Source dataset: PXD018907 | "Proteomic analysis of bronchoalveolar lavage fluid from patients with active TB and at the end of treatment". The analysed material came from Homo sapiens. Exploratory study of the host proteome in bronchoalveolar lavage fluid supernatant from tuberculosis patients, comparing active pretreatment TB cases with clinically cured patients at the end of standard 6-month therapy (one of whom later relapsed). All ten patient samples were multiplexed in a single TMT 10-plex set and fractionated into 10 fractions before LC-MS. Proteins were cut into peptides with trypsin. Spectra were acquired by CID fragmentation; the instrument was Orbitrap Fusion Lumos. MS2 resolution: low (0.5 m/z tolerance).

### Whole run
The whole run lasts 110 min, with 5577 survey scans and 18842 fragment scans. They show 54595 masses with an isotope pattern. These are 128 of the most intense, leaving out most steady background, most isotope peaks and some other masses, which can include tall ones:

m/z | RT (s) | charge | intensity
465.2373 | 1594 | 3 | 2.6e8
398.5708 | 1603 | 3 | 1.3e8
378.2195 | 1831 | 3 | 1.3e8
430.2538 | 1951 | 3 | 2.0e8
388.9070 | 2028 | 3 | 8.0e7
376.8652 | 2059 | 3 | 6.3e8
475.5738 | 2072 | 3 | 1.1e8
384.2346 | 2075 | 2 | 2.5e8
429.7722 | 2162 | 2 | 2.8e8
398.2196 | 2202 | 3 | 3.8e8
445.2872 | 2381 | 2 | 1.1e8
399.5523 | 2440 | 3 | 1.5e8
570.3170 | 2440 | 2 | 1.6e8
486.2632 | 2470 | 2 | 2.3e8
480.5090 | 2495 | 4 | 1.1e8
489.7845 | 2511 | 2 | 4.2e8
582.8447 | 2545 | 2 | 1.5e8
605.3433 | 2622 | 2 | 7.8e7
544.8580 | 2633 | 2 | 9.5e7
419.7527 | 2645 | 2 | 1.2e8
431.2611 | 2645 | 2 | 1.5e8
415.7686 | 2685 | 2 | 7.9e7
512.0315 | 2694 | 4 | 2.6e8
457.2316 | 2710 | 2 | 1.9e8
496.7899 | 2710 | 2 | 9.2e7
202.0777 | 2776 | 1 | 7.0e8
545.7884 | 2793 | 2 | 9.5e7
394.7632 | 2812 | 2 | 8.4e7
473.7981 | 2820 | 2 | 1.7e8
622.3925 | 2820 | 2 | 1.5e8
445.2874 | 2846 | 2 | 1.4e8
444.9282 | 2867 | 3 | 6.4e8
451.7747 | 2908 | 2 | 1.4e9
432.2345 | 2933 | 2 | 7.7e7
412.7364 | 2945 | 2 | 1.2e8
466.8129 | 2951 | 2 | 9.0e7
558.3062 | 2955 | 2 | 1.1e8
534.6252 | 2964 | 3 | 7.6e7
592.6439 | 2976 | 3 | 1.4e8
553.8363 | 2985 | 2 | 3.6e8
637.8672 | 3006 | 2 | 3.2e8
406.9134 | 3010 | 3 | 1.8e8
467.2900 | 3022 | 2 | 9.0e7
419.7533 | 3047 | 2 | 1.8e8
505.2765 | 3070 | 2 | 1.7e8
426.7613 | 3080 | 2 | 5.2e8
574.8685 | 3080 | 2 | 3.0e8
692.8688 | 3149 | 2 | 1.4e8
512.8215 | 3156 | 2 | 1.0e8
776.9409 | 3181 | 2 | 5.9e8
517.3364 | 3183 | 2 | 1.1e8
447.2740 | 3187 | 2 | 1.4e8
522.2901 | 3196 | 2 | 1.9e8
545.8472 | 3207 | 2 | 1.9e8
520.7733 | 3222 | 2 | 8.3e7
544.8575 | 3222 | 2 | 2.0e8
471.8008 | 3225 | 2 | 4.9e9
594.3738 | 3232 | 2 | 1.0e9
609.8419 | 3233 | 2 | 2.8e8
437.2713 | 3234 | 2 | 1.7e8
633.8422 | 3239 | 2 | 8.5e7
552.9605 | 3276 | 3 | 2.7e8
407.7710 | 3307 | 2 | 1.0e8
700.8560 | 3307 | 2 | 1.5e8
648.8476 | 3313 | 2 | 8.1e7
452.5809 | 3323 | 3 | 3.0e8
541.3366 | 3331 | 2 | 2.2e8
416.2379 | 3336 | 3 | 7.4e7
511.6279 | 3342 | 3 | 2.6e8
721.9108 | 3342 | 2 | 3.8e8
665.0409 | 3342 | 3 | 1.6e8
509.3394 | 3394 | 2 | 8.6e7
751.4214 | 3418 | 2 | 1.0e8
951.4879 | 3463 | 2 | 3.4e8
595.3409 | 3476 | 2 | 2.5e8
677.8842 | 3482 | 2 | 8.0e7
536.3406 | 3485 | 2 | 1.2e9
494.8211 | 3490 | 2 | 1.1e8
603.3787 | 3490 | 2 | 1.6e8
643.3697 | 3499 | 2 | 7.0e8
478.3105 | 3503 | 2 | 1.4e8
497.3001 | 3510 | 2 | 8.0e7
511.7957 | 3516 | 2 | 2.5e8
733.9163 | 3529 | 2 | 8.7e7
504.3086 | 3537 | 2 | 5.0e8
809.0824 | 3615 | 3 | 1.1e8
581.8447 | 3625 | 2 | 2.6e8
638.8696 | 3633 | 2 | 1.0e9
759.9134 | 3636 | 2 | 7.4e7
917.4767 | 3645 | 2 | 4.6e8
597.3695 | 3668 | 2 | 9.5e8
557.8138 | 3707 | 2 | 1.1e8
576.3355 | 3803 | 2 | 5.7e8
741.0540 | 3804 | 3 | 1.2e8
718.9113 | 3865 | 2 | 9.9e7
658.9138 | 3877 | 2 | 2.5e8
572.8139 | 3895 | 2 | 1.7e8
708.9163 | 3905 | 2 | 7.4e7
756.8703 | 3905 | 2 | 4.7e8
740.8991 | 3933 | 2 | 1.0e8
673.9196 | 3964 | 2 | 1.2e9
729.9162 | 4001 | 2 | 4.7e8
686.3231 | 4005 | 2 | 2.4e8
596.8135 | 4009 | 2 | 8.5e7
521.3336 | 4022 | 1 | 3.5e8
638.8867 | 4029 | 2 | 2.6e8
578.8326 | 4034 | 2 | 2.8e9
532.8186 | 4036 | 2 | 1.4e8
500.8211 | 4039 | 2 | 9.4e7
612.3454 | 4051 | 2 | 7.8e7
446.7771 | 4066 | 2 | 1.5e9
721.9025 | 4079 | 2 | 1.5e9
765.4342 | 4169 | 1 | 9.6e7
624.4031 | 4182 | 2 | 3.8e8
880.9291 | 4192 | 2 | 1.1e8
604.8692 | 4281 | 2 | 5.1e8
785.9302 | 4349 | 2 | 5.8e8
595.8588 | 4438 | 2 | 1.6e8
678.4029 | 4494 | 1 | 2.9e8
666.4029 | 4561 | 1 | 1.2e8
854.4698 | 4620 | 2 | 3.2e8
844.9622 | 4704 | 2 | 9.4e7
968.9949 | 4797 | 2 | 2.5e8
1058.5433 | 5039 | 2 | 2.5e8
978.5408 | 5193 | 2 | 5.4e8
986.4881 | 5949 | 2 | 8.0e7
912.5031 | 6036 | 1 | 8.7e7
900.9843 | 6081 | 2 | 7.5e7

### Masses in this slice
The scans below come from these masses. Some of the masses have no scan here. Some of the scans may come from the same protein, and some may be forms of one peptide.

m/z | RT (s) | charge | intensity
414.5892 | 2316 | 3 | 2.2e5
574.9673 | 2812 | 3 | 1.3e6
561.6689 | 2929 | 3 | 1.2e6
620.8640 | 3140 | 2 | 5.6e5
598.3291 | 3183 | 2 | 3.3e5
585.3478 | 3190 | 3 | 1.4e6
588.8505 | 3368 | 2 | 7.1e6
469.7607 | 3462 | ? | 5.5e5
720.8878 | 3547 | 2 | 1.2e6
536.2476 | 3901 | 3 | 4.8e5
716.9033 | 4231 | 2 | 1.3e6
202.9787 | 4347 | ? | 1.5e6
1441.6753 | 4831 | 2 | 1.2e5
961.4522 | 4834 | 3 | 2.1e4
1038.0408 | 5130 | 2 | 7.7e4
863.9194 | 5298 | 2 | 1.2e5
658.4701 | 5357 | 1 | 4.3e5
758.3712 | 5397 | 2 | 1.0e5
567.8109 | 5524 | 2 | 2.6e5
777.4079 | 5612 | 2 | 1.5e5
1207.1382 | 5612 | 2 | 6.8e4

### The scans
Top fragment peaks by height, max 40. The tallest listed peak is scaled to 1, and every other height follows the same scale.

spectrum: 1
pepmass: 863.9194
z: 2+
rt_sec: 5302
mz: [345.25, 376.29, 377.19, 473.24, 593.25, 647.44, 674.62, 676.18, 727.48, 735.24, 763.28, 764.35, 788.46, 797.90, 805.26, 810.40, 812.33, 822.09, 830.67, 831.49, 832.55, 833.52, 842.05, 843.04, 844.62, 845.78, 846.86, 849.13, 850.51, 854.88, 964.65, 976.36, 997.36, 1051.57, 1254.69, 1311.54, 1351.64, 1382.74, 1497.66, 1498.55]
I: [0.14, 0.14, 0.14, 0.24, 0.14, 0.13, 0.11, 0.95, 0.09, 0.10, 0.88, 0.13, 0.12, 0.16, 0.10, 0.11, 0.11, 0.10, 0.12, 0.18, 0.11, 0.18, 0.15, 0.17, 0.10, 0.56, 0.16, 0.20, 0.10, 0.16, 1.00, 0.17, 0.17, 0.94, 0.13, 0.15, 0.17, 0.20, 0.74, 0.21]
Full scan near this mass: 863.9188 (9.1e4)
Labelled peaks: 345.25 (y3); 676.18 (y6); 763.28 (y7); 976.36 (y10); 377.19 (b1); 964.65 (b7); 1051.57 (b8); 1311.54 (b10); 1382.74 (b11); 1497.66 (b12); 854.88 (precursor-H2O^2); 764.35 (y7 isotope); 1498.55 (b12 isotope)
Peptide call: [+229.1629]-FLC[+57.0215]TGGVSPYADPN (0.99)
Source protein: Complement factor B (CFB, P00751)

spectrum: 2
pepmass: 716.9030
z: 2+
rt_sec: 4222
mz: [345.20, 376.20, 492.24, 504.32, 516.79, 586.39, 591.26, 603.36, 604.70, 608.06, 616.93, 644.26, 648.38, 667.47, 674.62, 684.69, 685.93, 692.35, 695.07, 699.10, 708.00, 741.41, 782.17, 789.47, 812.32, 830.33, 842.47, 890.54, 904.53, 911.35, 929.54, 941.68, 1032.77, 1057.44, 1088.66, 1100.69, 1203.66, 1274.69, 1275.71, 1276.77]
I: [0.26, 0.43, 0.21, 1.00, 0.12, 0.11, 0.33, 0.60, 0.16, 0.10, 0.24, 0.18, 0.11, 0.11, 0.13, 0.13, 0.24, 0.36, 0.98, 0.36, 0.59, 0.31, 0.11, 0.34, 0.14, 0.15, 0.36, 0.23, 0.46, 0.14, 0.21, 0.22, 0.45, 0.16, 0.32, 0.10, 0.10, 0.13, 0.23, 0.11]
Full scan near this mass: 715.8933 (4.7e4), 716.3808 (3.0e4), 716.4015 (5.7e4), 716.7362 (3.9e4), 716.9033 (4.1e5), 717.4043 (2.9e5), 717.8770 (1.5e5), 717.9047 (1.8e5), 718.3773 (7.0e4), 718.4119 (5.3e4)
Labelled peaks: 644.26 (y6); 741.41 (y7); 842.47 (y8); 941.68 (y9); 1088.66 (y10); 345.20 (b1); 492.24 (b2); 591.26 (b3); 692.35 (b4); 789.47 (b5); 890.54 (b6); 1100.69 (b8); 708.00 (precursor-H2O^2)
Peptide call: [+229.1629]-DFVTPTPLGTR (0.99)
Source protein: Thioredoxin reductase 1, cytoplasmic (TXNRD1, Q16881)

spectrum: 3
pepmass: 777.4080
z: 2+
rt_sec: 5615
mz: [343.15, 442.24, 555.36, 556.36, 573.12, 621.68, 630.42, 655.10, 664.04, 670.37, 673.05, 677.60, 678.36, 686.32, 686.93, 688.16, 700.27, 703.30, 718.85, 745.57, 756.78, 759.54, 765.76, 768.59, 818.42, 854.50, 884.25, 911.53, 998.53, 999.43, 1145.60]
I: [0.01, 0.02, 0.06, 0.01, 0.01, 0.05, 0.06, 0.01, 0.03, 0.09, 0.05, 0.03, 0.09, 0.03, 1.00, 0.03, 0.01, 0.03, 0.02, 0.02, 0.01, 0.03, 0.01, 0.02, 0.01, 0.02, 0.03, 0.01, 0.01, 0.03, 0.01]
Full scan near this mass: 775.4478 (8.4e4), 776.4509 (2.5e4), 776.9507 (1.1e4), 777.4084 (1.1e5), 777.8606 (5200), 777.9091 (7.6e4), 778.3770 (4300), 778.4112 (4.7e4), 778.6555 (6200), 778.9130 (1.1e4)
Labelled peaks: 884.25 (y8); 999.43 (y9); 442.24 (b2); 555.36 (b3); 670.37 (b4); 854.50 (b6); 911.53 (b7); 998.53 (b8); 1145.60 (b9); 768.59 (precursor-H2O^2); 556.36 (b3 isotope)
Peptide call: [+229.1629]-IVLDPSGSM[+15.9949]NIY (0.90)
Source protein: Complement factor B (CFB, P00751)

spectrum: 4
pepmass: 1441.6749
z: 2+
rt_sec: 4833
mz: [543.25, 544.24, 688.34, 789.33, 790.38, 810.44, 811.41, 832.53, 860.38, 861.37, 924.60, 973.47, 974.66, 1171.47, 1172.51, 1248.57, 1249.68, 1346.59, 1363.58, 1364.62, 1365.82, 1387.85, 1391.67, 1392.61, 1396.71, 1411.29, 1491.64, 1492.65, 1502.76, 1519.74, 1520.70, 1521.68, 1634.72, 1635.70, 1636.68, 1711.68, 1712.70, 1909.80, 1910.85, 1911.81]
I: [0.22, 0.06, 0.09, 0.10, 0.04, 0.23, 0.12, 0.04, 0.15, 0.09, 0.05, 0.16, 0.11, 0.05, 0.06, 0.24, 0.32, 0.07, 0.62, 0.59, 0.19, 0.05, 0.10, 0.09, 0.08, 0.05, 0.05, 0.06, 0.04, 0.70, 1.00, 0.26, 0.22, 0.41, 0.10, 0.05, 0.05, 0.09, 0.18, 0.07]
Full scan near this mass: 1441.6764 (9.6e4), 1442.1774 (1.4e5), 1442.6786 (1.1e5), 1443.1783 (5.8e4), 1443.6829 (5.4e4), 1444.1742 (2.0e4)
Labelled peaks: 543.25 (y5); 810.44 (y8); 924.60 (y9); 1171.47 (y11); 1391.67 (y13); 1519.74 (y15); 1634.72 (y16); 1909.80 (y18); 688.34 (b4); 789.33 (b5); 860.38 (b6); 973.47 (b7); 1248.57 (b9); 1363.58 (b10); 1491.64 (b12); 1711.68 (b14); 1502.76 (y15-NH3); 1346.59 (b10-NH3); 832.53 (a6); 1520.70 (a13); 544.24 (y5 isotope); 790.38 (b5 isotope); 811.41 (y8 isotope); 861.37 (b6 isotope); 974.66 (b7 isotope); 1364.62 (b10 isotope); 1712.70 (b14 isotope)
Peptide call: [+229.1629]-WSGQTAIC[+57.0215]DN[+0.9840]GAGYC[+57.0215]SNPGIPIGTR (0.90)
Source protein: Complement factor B (CFB, P00751)

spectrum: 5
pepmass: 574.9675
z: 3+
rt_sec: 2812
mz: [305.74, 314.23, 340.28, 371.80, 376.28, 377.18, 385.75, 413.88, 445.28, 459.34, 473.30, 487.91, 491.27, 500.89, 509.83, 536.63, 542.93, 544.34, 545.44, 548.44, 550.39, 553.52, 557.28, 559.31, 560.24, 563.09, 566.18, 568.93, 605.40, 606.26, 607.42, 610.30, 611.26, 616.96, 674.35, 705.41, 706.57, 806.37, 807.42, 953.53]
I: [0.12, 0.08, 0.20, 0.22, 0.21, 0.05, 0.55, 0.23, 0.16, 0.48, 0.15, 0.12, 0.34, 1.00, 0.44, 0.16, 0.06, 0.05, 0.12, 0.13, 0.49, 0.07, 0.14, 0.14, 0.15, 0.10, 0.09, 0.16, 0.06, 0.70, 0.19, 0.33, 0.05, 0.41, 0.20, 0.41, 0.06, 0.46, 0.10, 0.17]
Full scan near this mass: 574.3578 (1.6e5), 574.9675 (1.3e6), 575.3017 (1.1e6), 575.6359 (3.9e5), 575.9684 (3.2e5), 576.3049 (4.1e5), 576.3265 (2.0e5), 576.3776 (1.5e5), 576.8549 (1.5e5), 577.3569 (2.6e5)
Labelled peaks: 376.28 (y1); 491.27 (y2); 606.26 (y3); 705.41 (y4); 806.37 (y5); 953.53 (y6); 557.28 (y7^2); 473.30 (b3); 610.30 (b4); 305.74 (b4^2); 385.75 (b5^2); 459.34 (b6^2); 509.83 (b7^2); 559.31 (b8^2); 616.96 (b9^2); 674.35 (b10^2); 548.44 (y7-H2O^2); 500.89 (b7-H2O^2); 550.39 (b8-H2O^2); 445.28 (a3); 568.93 (precursor-H2O^3); 377.18 (y1 isotope); 607.42 (y3 isotope); 611.26 (b4 isotope); 706.57 (y4 isotope); 807.42 (y5 isotope)
Peptide call: [+229.1629]-TAAHC[+57.0215]FTVDDK[+229.1629] (0.99)
Source protein: Complement factor B (CFB, P00751)

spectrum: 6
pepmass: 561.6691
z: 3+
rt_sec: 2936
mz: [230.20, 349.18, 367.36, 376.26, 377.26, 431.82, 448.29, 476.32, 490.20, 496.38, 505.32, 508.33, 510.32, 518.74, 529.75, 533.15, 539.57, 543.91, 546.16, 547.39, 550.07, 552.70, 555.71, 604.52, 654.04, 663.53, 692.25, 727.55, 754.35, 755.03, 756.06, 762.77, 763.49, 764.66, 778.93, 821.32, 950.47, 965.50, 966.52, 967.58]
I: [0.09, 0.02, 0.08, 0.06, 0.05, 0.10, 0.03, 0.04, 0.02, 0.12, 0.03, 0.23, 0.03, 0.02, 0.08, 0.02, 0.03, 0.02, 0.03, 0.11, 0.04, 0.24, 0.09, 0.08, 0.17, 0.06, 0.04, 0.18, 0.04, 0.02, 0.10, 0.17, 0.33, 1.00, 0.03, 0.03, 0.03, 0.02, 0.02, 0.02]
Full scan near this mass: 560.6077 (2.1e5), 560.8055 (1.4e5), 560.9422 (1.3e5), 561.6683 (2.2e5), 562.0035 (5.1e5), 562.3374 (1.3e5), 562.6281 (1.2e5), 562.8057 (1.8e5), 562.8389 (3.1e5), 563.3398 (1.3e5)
Labelled peaks: 376.26 (y1); 367.36 (y2^2); 431.82 (y3^2); 496.38 (y4^2); 604.52 (y6^2); 654.04 (y7^2); 476.32 (b2); 692.25 (b4); 821.32 (b5); 950.47 (b6); 349.18 (a1); 448.29 (a2); 555.71 (precursor-H2O^3)
Peptide call: [+229.1629]-FVSEEEK[+229.1629]K[+229.1629] (0.99)
Source protein: Complement factor B (CFB, P00751)

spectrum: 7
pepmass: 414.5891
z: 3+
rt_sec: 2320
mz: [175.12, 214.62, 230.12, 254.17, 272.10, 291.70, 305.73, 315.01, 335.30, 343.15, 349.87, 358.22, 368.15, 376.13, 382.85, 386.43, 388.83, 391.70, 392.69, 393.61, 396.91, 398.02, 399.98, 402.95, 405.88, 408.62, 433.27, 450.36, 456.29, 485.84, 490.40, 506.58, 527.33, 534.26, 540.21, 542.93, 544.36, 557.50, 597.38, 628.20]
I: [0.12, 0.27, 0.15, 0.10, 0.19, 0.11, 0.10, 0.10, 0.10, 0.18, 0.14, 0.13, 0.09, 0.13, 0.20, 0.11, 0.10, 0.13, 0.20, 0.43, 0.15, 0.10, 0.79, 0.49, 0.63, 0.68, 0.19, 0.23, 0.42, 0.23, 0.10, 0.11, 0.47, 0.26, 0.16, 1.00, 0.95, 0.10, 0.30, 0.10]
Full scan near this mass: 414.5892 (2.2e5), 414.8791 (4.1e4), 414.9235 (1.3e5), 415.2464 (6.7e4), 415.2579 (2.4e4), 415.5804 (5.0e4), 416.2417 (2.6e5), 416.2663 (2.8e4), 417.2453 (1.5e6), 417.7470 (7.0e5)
Labelled peaks: 175.12 (y1); 272.10 (y2); 358.22 (y6^2); 393.61 (y7^2); 450.36 (y8^2); 456.29 (b2); 527.33 (b3); 485.84 (b7^2); 534.26 (b8^2); 343.15 (b1 or b5^2); 408.62 (precursor-H2O^3)
Peptide call: [+229.1629]-LIATGERPR (0.99)
Source protein: Thioredoxin reductase 1, cytoplasmic (TXNRD1, Q16881)

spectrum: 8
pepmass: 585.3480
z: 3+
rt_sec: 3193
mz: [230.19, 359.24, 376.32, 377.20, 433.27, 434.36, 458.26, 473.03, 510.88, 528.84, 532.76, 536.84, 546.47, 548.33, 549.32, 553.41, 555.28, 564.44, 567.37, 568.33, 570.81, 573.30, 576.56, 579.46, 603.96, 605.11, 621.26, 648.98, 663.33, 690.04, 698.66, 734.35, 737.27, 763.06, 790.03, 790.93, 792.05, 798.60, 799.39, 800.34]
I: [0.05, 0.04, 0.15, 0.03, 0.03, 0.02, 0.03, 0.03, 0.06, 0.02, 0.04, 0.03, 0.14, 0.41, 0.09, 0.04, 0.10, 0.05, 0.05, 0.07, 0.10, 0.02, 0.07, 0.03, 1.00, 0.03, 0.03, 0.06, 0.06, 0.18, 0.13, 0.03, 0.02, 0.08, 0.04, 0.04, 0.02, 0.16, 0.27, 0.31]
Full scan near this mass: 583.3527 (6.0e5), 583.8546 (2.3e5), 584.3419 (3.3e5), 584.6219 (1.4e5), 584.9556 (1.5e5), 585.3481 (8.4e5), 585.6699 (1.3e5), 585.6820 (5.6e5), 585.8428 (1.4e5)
Labelled peaks: 376.32 (y1); 548.33 (y3); 663.33 (y4); 510.88 (y5^2); 567.37 (y6^2); 648.98 (y7^2); 698.66 (y8^2); 458.26 (b2); 621.26 (b3); 734.35 (b4); 546.47 (b5^2); 603.96 (b6^2); 690.04 (b8^2); 377.20 (y1 isotope); 549.32 (y3 isotope)
Peptide call: [+229.1629]-EVYIK[+229.1629]N[+0.9840]GDK[+229.1629] (0.99)
Source protein: Complement factor B (CFB, P00751)

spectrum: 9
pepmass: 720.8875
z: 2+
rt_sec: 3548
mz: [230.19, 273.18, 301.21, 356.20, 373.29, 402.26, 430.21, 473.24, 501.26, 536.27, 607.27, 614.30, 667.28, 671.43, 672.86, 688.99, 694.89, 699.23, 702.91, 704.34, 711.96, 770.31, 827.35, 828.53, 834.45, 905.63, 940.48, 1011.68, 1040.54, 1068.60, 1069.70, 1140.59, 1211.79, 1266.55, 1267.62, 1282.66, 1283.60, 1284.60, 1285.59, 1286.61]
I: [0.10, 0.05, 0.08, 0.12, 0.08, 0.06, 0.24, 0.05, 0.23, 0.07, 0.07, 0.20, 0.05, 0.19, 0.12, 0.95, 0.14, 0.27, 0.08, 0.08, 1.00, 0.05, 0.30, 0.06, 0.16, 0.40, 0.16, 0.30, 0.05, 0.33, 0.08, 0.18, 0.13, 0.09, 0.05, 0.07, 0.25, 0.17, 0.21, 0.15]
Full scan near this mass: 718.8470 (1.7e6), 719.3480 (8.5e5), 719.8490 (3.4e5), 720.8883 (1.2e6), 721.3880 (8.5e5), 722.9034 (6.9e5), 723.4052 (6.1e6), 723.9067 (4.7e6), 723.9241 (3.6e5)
Labelled peaks: 373.29 (y3); 536.27 (y4); 607.27 (y5); 770.31 (y6); 827.35 (y7); 940.48 (y8); 1011.68 (y9); 1140.59 (y10); 301.21 (b1); 430.21 (b2); 501.26 (b3); 614.30 (b4); 671.43 (b5); 834.45 (b6); 905.63 (b7); 1068.60 (b8); 1266.55 (b10); 356.20 (y3-NH3); 273.18 (a1); 402.26 (a2); 473.24 (a3); 1040.54 (a8); 711.96 (precursor-H2O^2); 828.53 (y7 isotope); 1069.70 (b8 isotope); 1267.62 (b10 isotope)
Peptide call: [+229.1629]-AEAIGYAYPTR (0.99)
Source protein: UPF0764 protein C16orf89 (C16orf89, Q6UX73)

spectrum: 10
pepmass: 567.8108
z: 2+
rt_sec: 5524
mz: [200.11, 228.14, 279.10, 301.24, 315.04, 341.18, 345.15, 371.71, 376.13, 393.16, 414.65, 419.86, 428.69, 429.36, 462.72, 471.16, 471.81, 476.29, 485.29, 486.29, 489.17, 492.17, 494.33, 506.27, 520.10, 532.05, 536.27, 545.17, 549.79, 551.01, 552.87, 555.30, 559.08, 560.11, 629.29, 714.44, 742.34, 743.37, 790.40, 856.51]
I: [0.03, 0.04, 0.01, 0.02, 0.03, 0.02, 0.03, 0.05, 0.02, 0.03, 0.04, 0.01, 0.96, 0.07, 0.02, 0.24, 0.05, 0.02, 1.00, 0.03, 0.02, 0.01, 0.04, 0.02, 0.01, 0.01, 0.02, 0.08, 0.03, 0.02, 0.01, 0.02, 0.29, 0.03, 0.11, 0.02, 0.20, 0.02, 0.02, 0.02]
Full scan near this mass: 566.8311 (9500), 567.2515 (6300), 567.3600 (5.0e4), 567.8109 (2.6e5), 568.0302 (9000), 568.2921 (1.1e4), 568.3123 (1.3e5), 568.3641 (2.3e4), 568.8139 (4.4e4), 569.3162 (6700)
Labelled peaks: 279.10 (y2); 393.16 (y3); 506.27 (y4); 345.15 (b1); 629.29 (b3); 742.34 (b4); 371.71 (b4^2); 856.51 (b5); 428.69 (b5^2); 485.29 (b6^2); 559.08 (precursor-H2O^2); 743.37 (b4 isotope)
Peptide call: [+229.1629]-DFHINLF (0.99)
Source protein: Complement factor B (CFB, P00751) (or a close relative)

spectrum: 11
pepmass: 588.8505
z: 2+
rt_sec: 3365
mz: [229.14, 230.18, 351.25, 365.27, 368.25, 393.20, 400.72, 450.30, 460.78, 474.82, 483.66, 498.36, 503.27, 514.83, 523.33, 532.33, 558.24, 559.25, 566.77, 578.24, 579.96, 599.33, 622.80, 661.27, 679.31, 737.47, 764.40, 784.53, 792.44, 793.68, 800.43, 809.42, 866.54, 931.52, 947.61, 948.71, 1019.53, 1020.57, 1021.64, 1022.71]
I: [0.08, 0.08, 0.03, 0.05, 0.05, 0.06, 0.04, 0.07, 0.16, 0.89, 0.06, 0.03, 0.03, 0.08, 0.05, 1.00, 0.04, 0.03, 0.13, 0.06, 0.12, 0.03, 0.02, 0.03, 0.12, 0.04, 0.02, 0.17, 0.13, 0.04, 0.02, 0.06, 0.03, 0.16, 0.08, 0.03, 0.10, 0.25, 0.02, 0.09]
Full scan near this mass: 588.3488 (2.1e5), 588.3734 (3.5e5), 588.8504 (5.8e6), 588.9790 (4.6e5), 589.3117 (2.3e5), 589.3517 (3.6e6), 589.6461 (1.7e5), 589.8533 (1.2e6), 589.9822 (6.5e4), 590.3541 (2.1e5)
Labelled peaks: 229.14 (y2); 498.36 (y4); 599.33 (y5); 784.53 (y7); 393.20 (b1); 450.30 (b2); 578.24 (b3); 679.31 (b4); 792.44 (b5); 474.82 (b6^2); 368.25 (y3-NH3); 661.27 (b4-H2O); 931.52 (b6-NH3); 365.27 (a1); 764.40 (a5); 579.96 (precursor-H2O^2)
Peptide call: [+229.1629]-YGQTIRPI (0.99)
Source protein: Complement factor B (CFB, P00751)

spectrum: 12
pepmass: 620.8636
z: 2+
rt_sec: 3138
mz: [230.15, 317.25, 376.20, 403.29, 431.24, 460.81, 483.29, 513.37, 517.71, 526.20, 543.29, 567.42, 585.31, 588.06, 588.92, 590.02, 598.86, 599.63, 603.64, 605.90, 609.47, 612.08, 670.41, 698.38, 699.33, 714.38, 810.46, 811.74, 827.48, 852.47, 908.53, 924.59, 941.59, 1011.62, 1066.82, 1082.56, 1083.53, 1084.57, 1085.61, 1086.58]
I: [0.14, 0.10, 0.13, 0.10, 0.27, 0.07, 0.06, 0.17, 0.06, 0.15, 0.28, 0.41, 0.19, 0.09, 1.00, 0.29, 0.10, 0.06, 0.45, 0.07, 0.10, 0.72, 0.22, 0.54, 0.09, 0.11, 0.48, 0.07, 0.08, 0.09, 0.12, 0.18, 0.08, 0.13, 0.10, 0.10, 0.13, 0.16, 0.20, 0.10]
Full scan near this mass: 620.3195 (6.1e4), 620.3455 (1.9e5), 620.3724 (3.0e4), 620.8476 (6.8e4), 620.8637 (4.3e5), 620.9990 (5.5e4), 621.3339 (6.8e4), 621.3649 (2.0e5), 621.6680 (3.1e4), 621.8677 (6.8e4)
Relative to scan 4, the neutral mass is about 1641.62 Da lighter. Recurring here: scan 4's y5, y8 and y9.
Labelled peaks: 543.29 (y5); 810.46 (y8); 924.59 (y9); 317.25 (b1); 431.24 (b2); 585.31 (b4); 698.38 (b5); 908.53 (b7); 567.42 (b4-H2O); 403.29 (a2); 670.41 (a5); 612.08 (precursor-H2O^2); 699.33 (b5 isotope)
Peptide call: [+229.1629]-SNPGIPIGTR (0.99)
Source protein: Complement factor B (CFB, P00751)

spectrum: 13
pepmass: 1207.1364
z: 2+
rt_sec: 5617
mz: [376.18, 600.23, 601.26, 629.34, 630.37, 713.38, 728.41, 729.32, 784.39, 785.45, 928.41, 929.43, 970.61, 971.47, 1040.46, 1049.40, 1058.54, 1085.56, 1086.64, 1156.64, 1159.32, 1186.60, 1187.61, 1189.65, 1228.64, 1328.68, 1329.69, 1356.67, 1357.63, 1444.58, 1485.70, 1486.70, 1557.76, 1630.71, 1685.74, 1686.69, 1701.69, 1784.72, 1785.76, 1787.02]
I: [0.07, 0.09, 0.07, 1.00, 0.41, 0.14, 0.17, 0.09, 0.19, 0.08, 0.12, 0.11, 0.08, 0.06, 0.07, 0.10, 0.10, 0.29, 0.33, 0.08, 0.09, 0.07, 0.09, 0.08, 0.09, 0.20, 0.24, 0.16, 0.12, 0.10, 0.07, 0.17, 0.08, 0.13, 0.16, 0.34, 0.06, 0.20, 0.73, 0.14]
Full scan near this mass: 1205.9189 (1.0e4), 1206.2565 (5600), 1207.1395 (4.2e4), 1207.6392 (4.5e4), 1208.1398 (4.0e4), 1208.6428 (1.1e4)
Labelled peaks: 376.18 (y1); 629.34 (y4); 728.41 (y5); 928.41 (y7); 1186.60 (y9); 1328.68 (y11); 1049.40 (y18^2); 600.23 (b4); 713.38 (b5); 784.39 (b6); 970.61 (b7); 1085.56 (b8); 1156.64 (b9); 1356.67 (b11); 1485.70 (b12); 1685.74 (b14); 1784.72 (b15); 630.37 (y4 isotope); 729.32 (y5 isotope); 785.45 (b6 isotope); 1357.63 (b11 isotope)
Peptide call: [+229.1629]-SPGELAWDAAEEAEVPGVK[+229.1629] (0.99)
Source protein: Chloride intracellular channel protein 6 (CLIC6, Q96NY7)

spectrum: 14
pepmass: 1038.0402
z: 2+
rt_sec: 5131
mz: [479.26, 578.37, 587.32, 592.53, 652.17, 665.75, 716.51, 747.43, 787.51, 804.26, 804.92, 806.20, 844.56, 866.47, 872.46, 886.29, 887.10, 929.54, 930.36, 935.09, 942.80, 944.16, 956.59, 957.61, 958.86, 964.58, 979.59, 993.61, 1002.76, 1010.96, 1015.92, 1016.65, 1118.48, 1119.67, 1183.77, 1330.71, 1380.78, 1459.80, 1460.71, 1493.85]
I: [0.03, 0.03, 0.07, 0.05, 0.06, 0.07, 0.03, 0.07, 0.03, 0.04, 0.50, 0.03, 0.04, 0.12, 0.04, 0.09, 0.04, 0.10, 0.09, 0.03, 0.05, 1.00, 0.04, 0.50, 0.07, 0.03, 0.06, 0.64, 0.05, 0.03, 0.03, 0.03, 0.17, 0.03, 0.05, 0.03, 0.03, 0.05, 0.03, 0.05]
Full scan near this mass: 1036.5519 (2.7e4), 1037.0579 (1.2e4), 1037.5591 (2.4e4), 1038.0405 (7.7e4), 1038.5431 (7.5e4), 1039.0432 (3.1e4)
Labelled peaks: 1118.48 (y9); 587.32 (b1); 716.51 (b2); 787.51 (b3); 844.56 (b4); 957.61 (b5); 1183.77 (b7); 1330.71 (b8); 1493.85 (b9); 804.92 (b10^2); 886.29 (b11^2); 944.16 (b12^2); 993.61 (b13^2); 929.54 (a5); 1119.67 (y9 isotope)
Peptide call: [+229.1629]-K[+229.1629]EAGIPEFYDYDVA (0.99)
Source protein: Complement factor B (CFB, P00751)

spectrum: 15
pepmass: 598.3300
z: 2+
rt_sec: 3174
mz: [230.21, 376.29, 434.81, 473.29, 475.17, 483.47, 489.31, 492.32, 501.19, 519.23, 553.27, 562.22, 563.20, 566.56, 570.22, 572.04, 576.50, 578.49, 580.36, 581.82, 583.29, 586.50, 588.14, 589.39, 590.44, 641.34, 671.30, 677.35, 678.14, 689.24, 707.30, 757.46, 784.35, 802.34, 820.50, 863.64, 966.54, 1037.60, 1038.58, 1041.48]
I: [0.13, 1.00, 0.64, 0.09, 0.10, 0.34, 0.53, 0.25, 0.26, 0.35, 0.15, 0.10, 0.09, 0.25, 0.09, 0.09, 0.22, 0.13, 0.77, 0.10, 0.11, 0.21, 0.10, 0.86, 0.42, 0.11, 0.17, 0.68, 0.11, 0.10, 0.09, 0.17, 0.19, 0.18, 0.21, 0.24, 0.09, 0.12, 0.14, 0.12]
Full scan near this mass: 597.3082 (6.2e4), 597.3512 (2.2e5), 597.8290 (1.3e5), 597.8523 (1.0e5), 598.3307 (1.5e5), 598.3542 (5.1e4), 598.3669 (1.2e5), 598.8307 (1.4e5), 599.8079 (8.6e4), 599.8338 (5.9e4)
Labelled peaks: 376.29 (y1); 489.31 (y2); 677.35 (y4); 863.64 (y5); 519.23 (b5); 707.30 (b7); 820.50 (b8); 501.19 (b5-H2O); 588.14 (b6-H2O); 689.24 (b7-H2O); 802.34 (b8-H2O); 589.39 (precursor-H2O^2)
Peptide call: STGSWSTLK[+229.1629] (0.99)
Source protein: Complement factor B (CFB, P00751)

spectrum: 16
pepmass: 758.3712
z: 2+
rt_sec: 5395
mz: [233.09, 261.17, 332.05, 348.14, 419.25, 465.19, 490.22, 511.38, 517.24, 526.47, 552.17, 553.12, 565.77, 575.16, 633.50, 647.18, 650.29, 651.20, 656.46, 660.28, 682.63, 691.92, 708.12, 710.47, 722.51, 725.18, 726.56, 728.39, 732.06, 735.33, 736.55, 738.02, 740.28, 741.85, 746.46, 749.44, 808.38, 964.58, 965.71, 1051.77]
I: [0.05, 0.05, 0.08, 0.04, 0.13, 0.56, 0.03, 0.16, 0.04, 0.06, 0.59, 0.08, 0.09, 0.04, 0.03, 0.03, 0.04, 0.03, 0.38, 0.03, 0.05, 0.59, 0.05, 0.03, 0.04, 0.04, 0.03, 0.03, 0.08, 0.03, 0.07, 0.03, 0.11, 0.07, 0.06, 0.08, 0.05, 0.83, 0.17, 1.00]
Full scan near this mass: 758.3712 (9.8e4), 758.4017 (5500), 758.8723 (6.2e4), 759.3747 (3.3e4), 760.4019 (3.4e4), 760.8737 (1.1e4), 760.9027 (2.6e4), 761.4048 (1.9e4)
Against scan 1, this peptide measures about 211.10 Da lighter. The peaks in common include scan 1's b7 and b8. Moved by the same mass: that scan's y6 to 465.19 (y4 here), y7 to 552.17 (y5 here).
Labelled peaks: 465.19 (y4); 552.17 (y5); 490.22 (b2); 650.29 (b3); 808.38 (b5); 964.58 (b7); 1051.77 (b8); 749.44 (precursor-H2O^2); 553.12 (y5 isotope); 965.71 (b7 isotope)
Peptide call: [+229.1629]-FLC[+57.0215]TGGVSPYAD (0.99)
Source protein: Complement factor B (CFB, P00751)

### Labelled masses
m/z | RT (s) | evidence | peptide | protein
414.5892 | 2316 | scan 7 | [+229.1629]-LIATGERPR | TXNRD1
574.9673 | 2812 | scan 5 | [+229.1629]-TAAHC[+57.0215]FTVDDK[+229.1629] | CFB
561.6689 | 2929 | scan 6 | [+229.1629]-FVSEEEK[+229.1629]K[+229.1629] | CFB
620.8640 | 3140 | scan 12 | [+229.1629]-SNPGIPIGTR | CFB
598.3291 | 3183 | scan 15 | STGSWSTLK[+229.1629] | CFB
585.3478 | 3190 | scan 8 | [+229.1629]-EVYIK[+229.1629]N[+0.9840]GDK[+229.1629] | CFB
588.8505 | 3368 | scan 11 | [+229.1629]-YGQTIRPI | CFB
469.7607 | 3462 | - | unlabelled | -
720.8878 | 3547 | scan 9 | [+229.1629]-AEAIGYAYPTR | C16orf89
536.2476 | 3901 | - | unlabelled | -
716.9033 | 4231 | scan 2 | [+229.1629]-DFVTPTPLGTR | TXNRD1
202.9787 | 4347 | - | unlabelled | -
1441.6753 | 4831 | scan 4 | [+229.1629]-WSGQTAIC[+57.0215]DN[+0.9840]GAGYC[+57.0215]SNPGIPIGTR | CFB
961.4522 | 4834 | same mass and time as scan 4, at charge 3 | [+229.1629]-WSGQTAIC[+57.0215]DN[+0.9840]GAGYC[+57.0215]SNPGIPIGTR | CFB
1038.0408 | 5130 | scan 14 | [+229.1629]-K[+229.1629]EAGIPEFYDYDVA | CFB
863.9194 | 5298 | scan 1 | [+229.1629]-FLC[+57.0215]TGGVSPYADPN | CFB
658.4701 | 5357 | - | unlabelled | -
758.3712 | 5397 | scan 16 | [+229.1629]-FLC[+57.0215]TGGVSPYAD | CFB
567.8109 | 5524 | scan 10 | [+229.1629]-DFHINLF | CFB (or a close relative)
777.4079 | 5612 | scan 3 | [+229.1629]-IVLDPSGSM[+15.9949]NIY | CFB
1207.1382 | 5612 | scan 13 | [+229.1629]-SPGELAWDAAEEAEVPGVK[+229.1629] | CLIC6

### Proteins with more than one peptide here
- Scans 1, 3, 4, 5, 6, 8, 10, 11, 12, 14, 15 and 16: 12 peptides of Complement factor B (CFB, P00751). These scans cover residues 78-86, 151-175, 261-272, 523-533, 565-578, 588-595, 632-639, 644-652, 680-693 and 740-746 of its 764 residues. 1 of the peptides could also come from a close relative.
- Scans 2 and 7: 2 peptides of Thioredoxin reductase 1, cytoplasmic (TXNRD1, Q16881). These scans cover residues 192-202 and 308-316 of its 649 residues.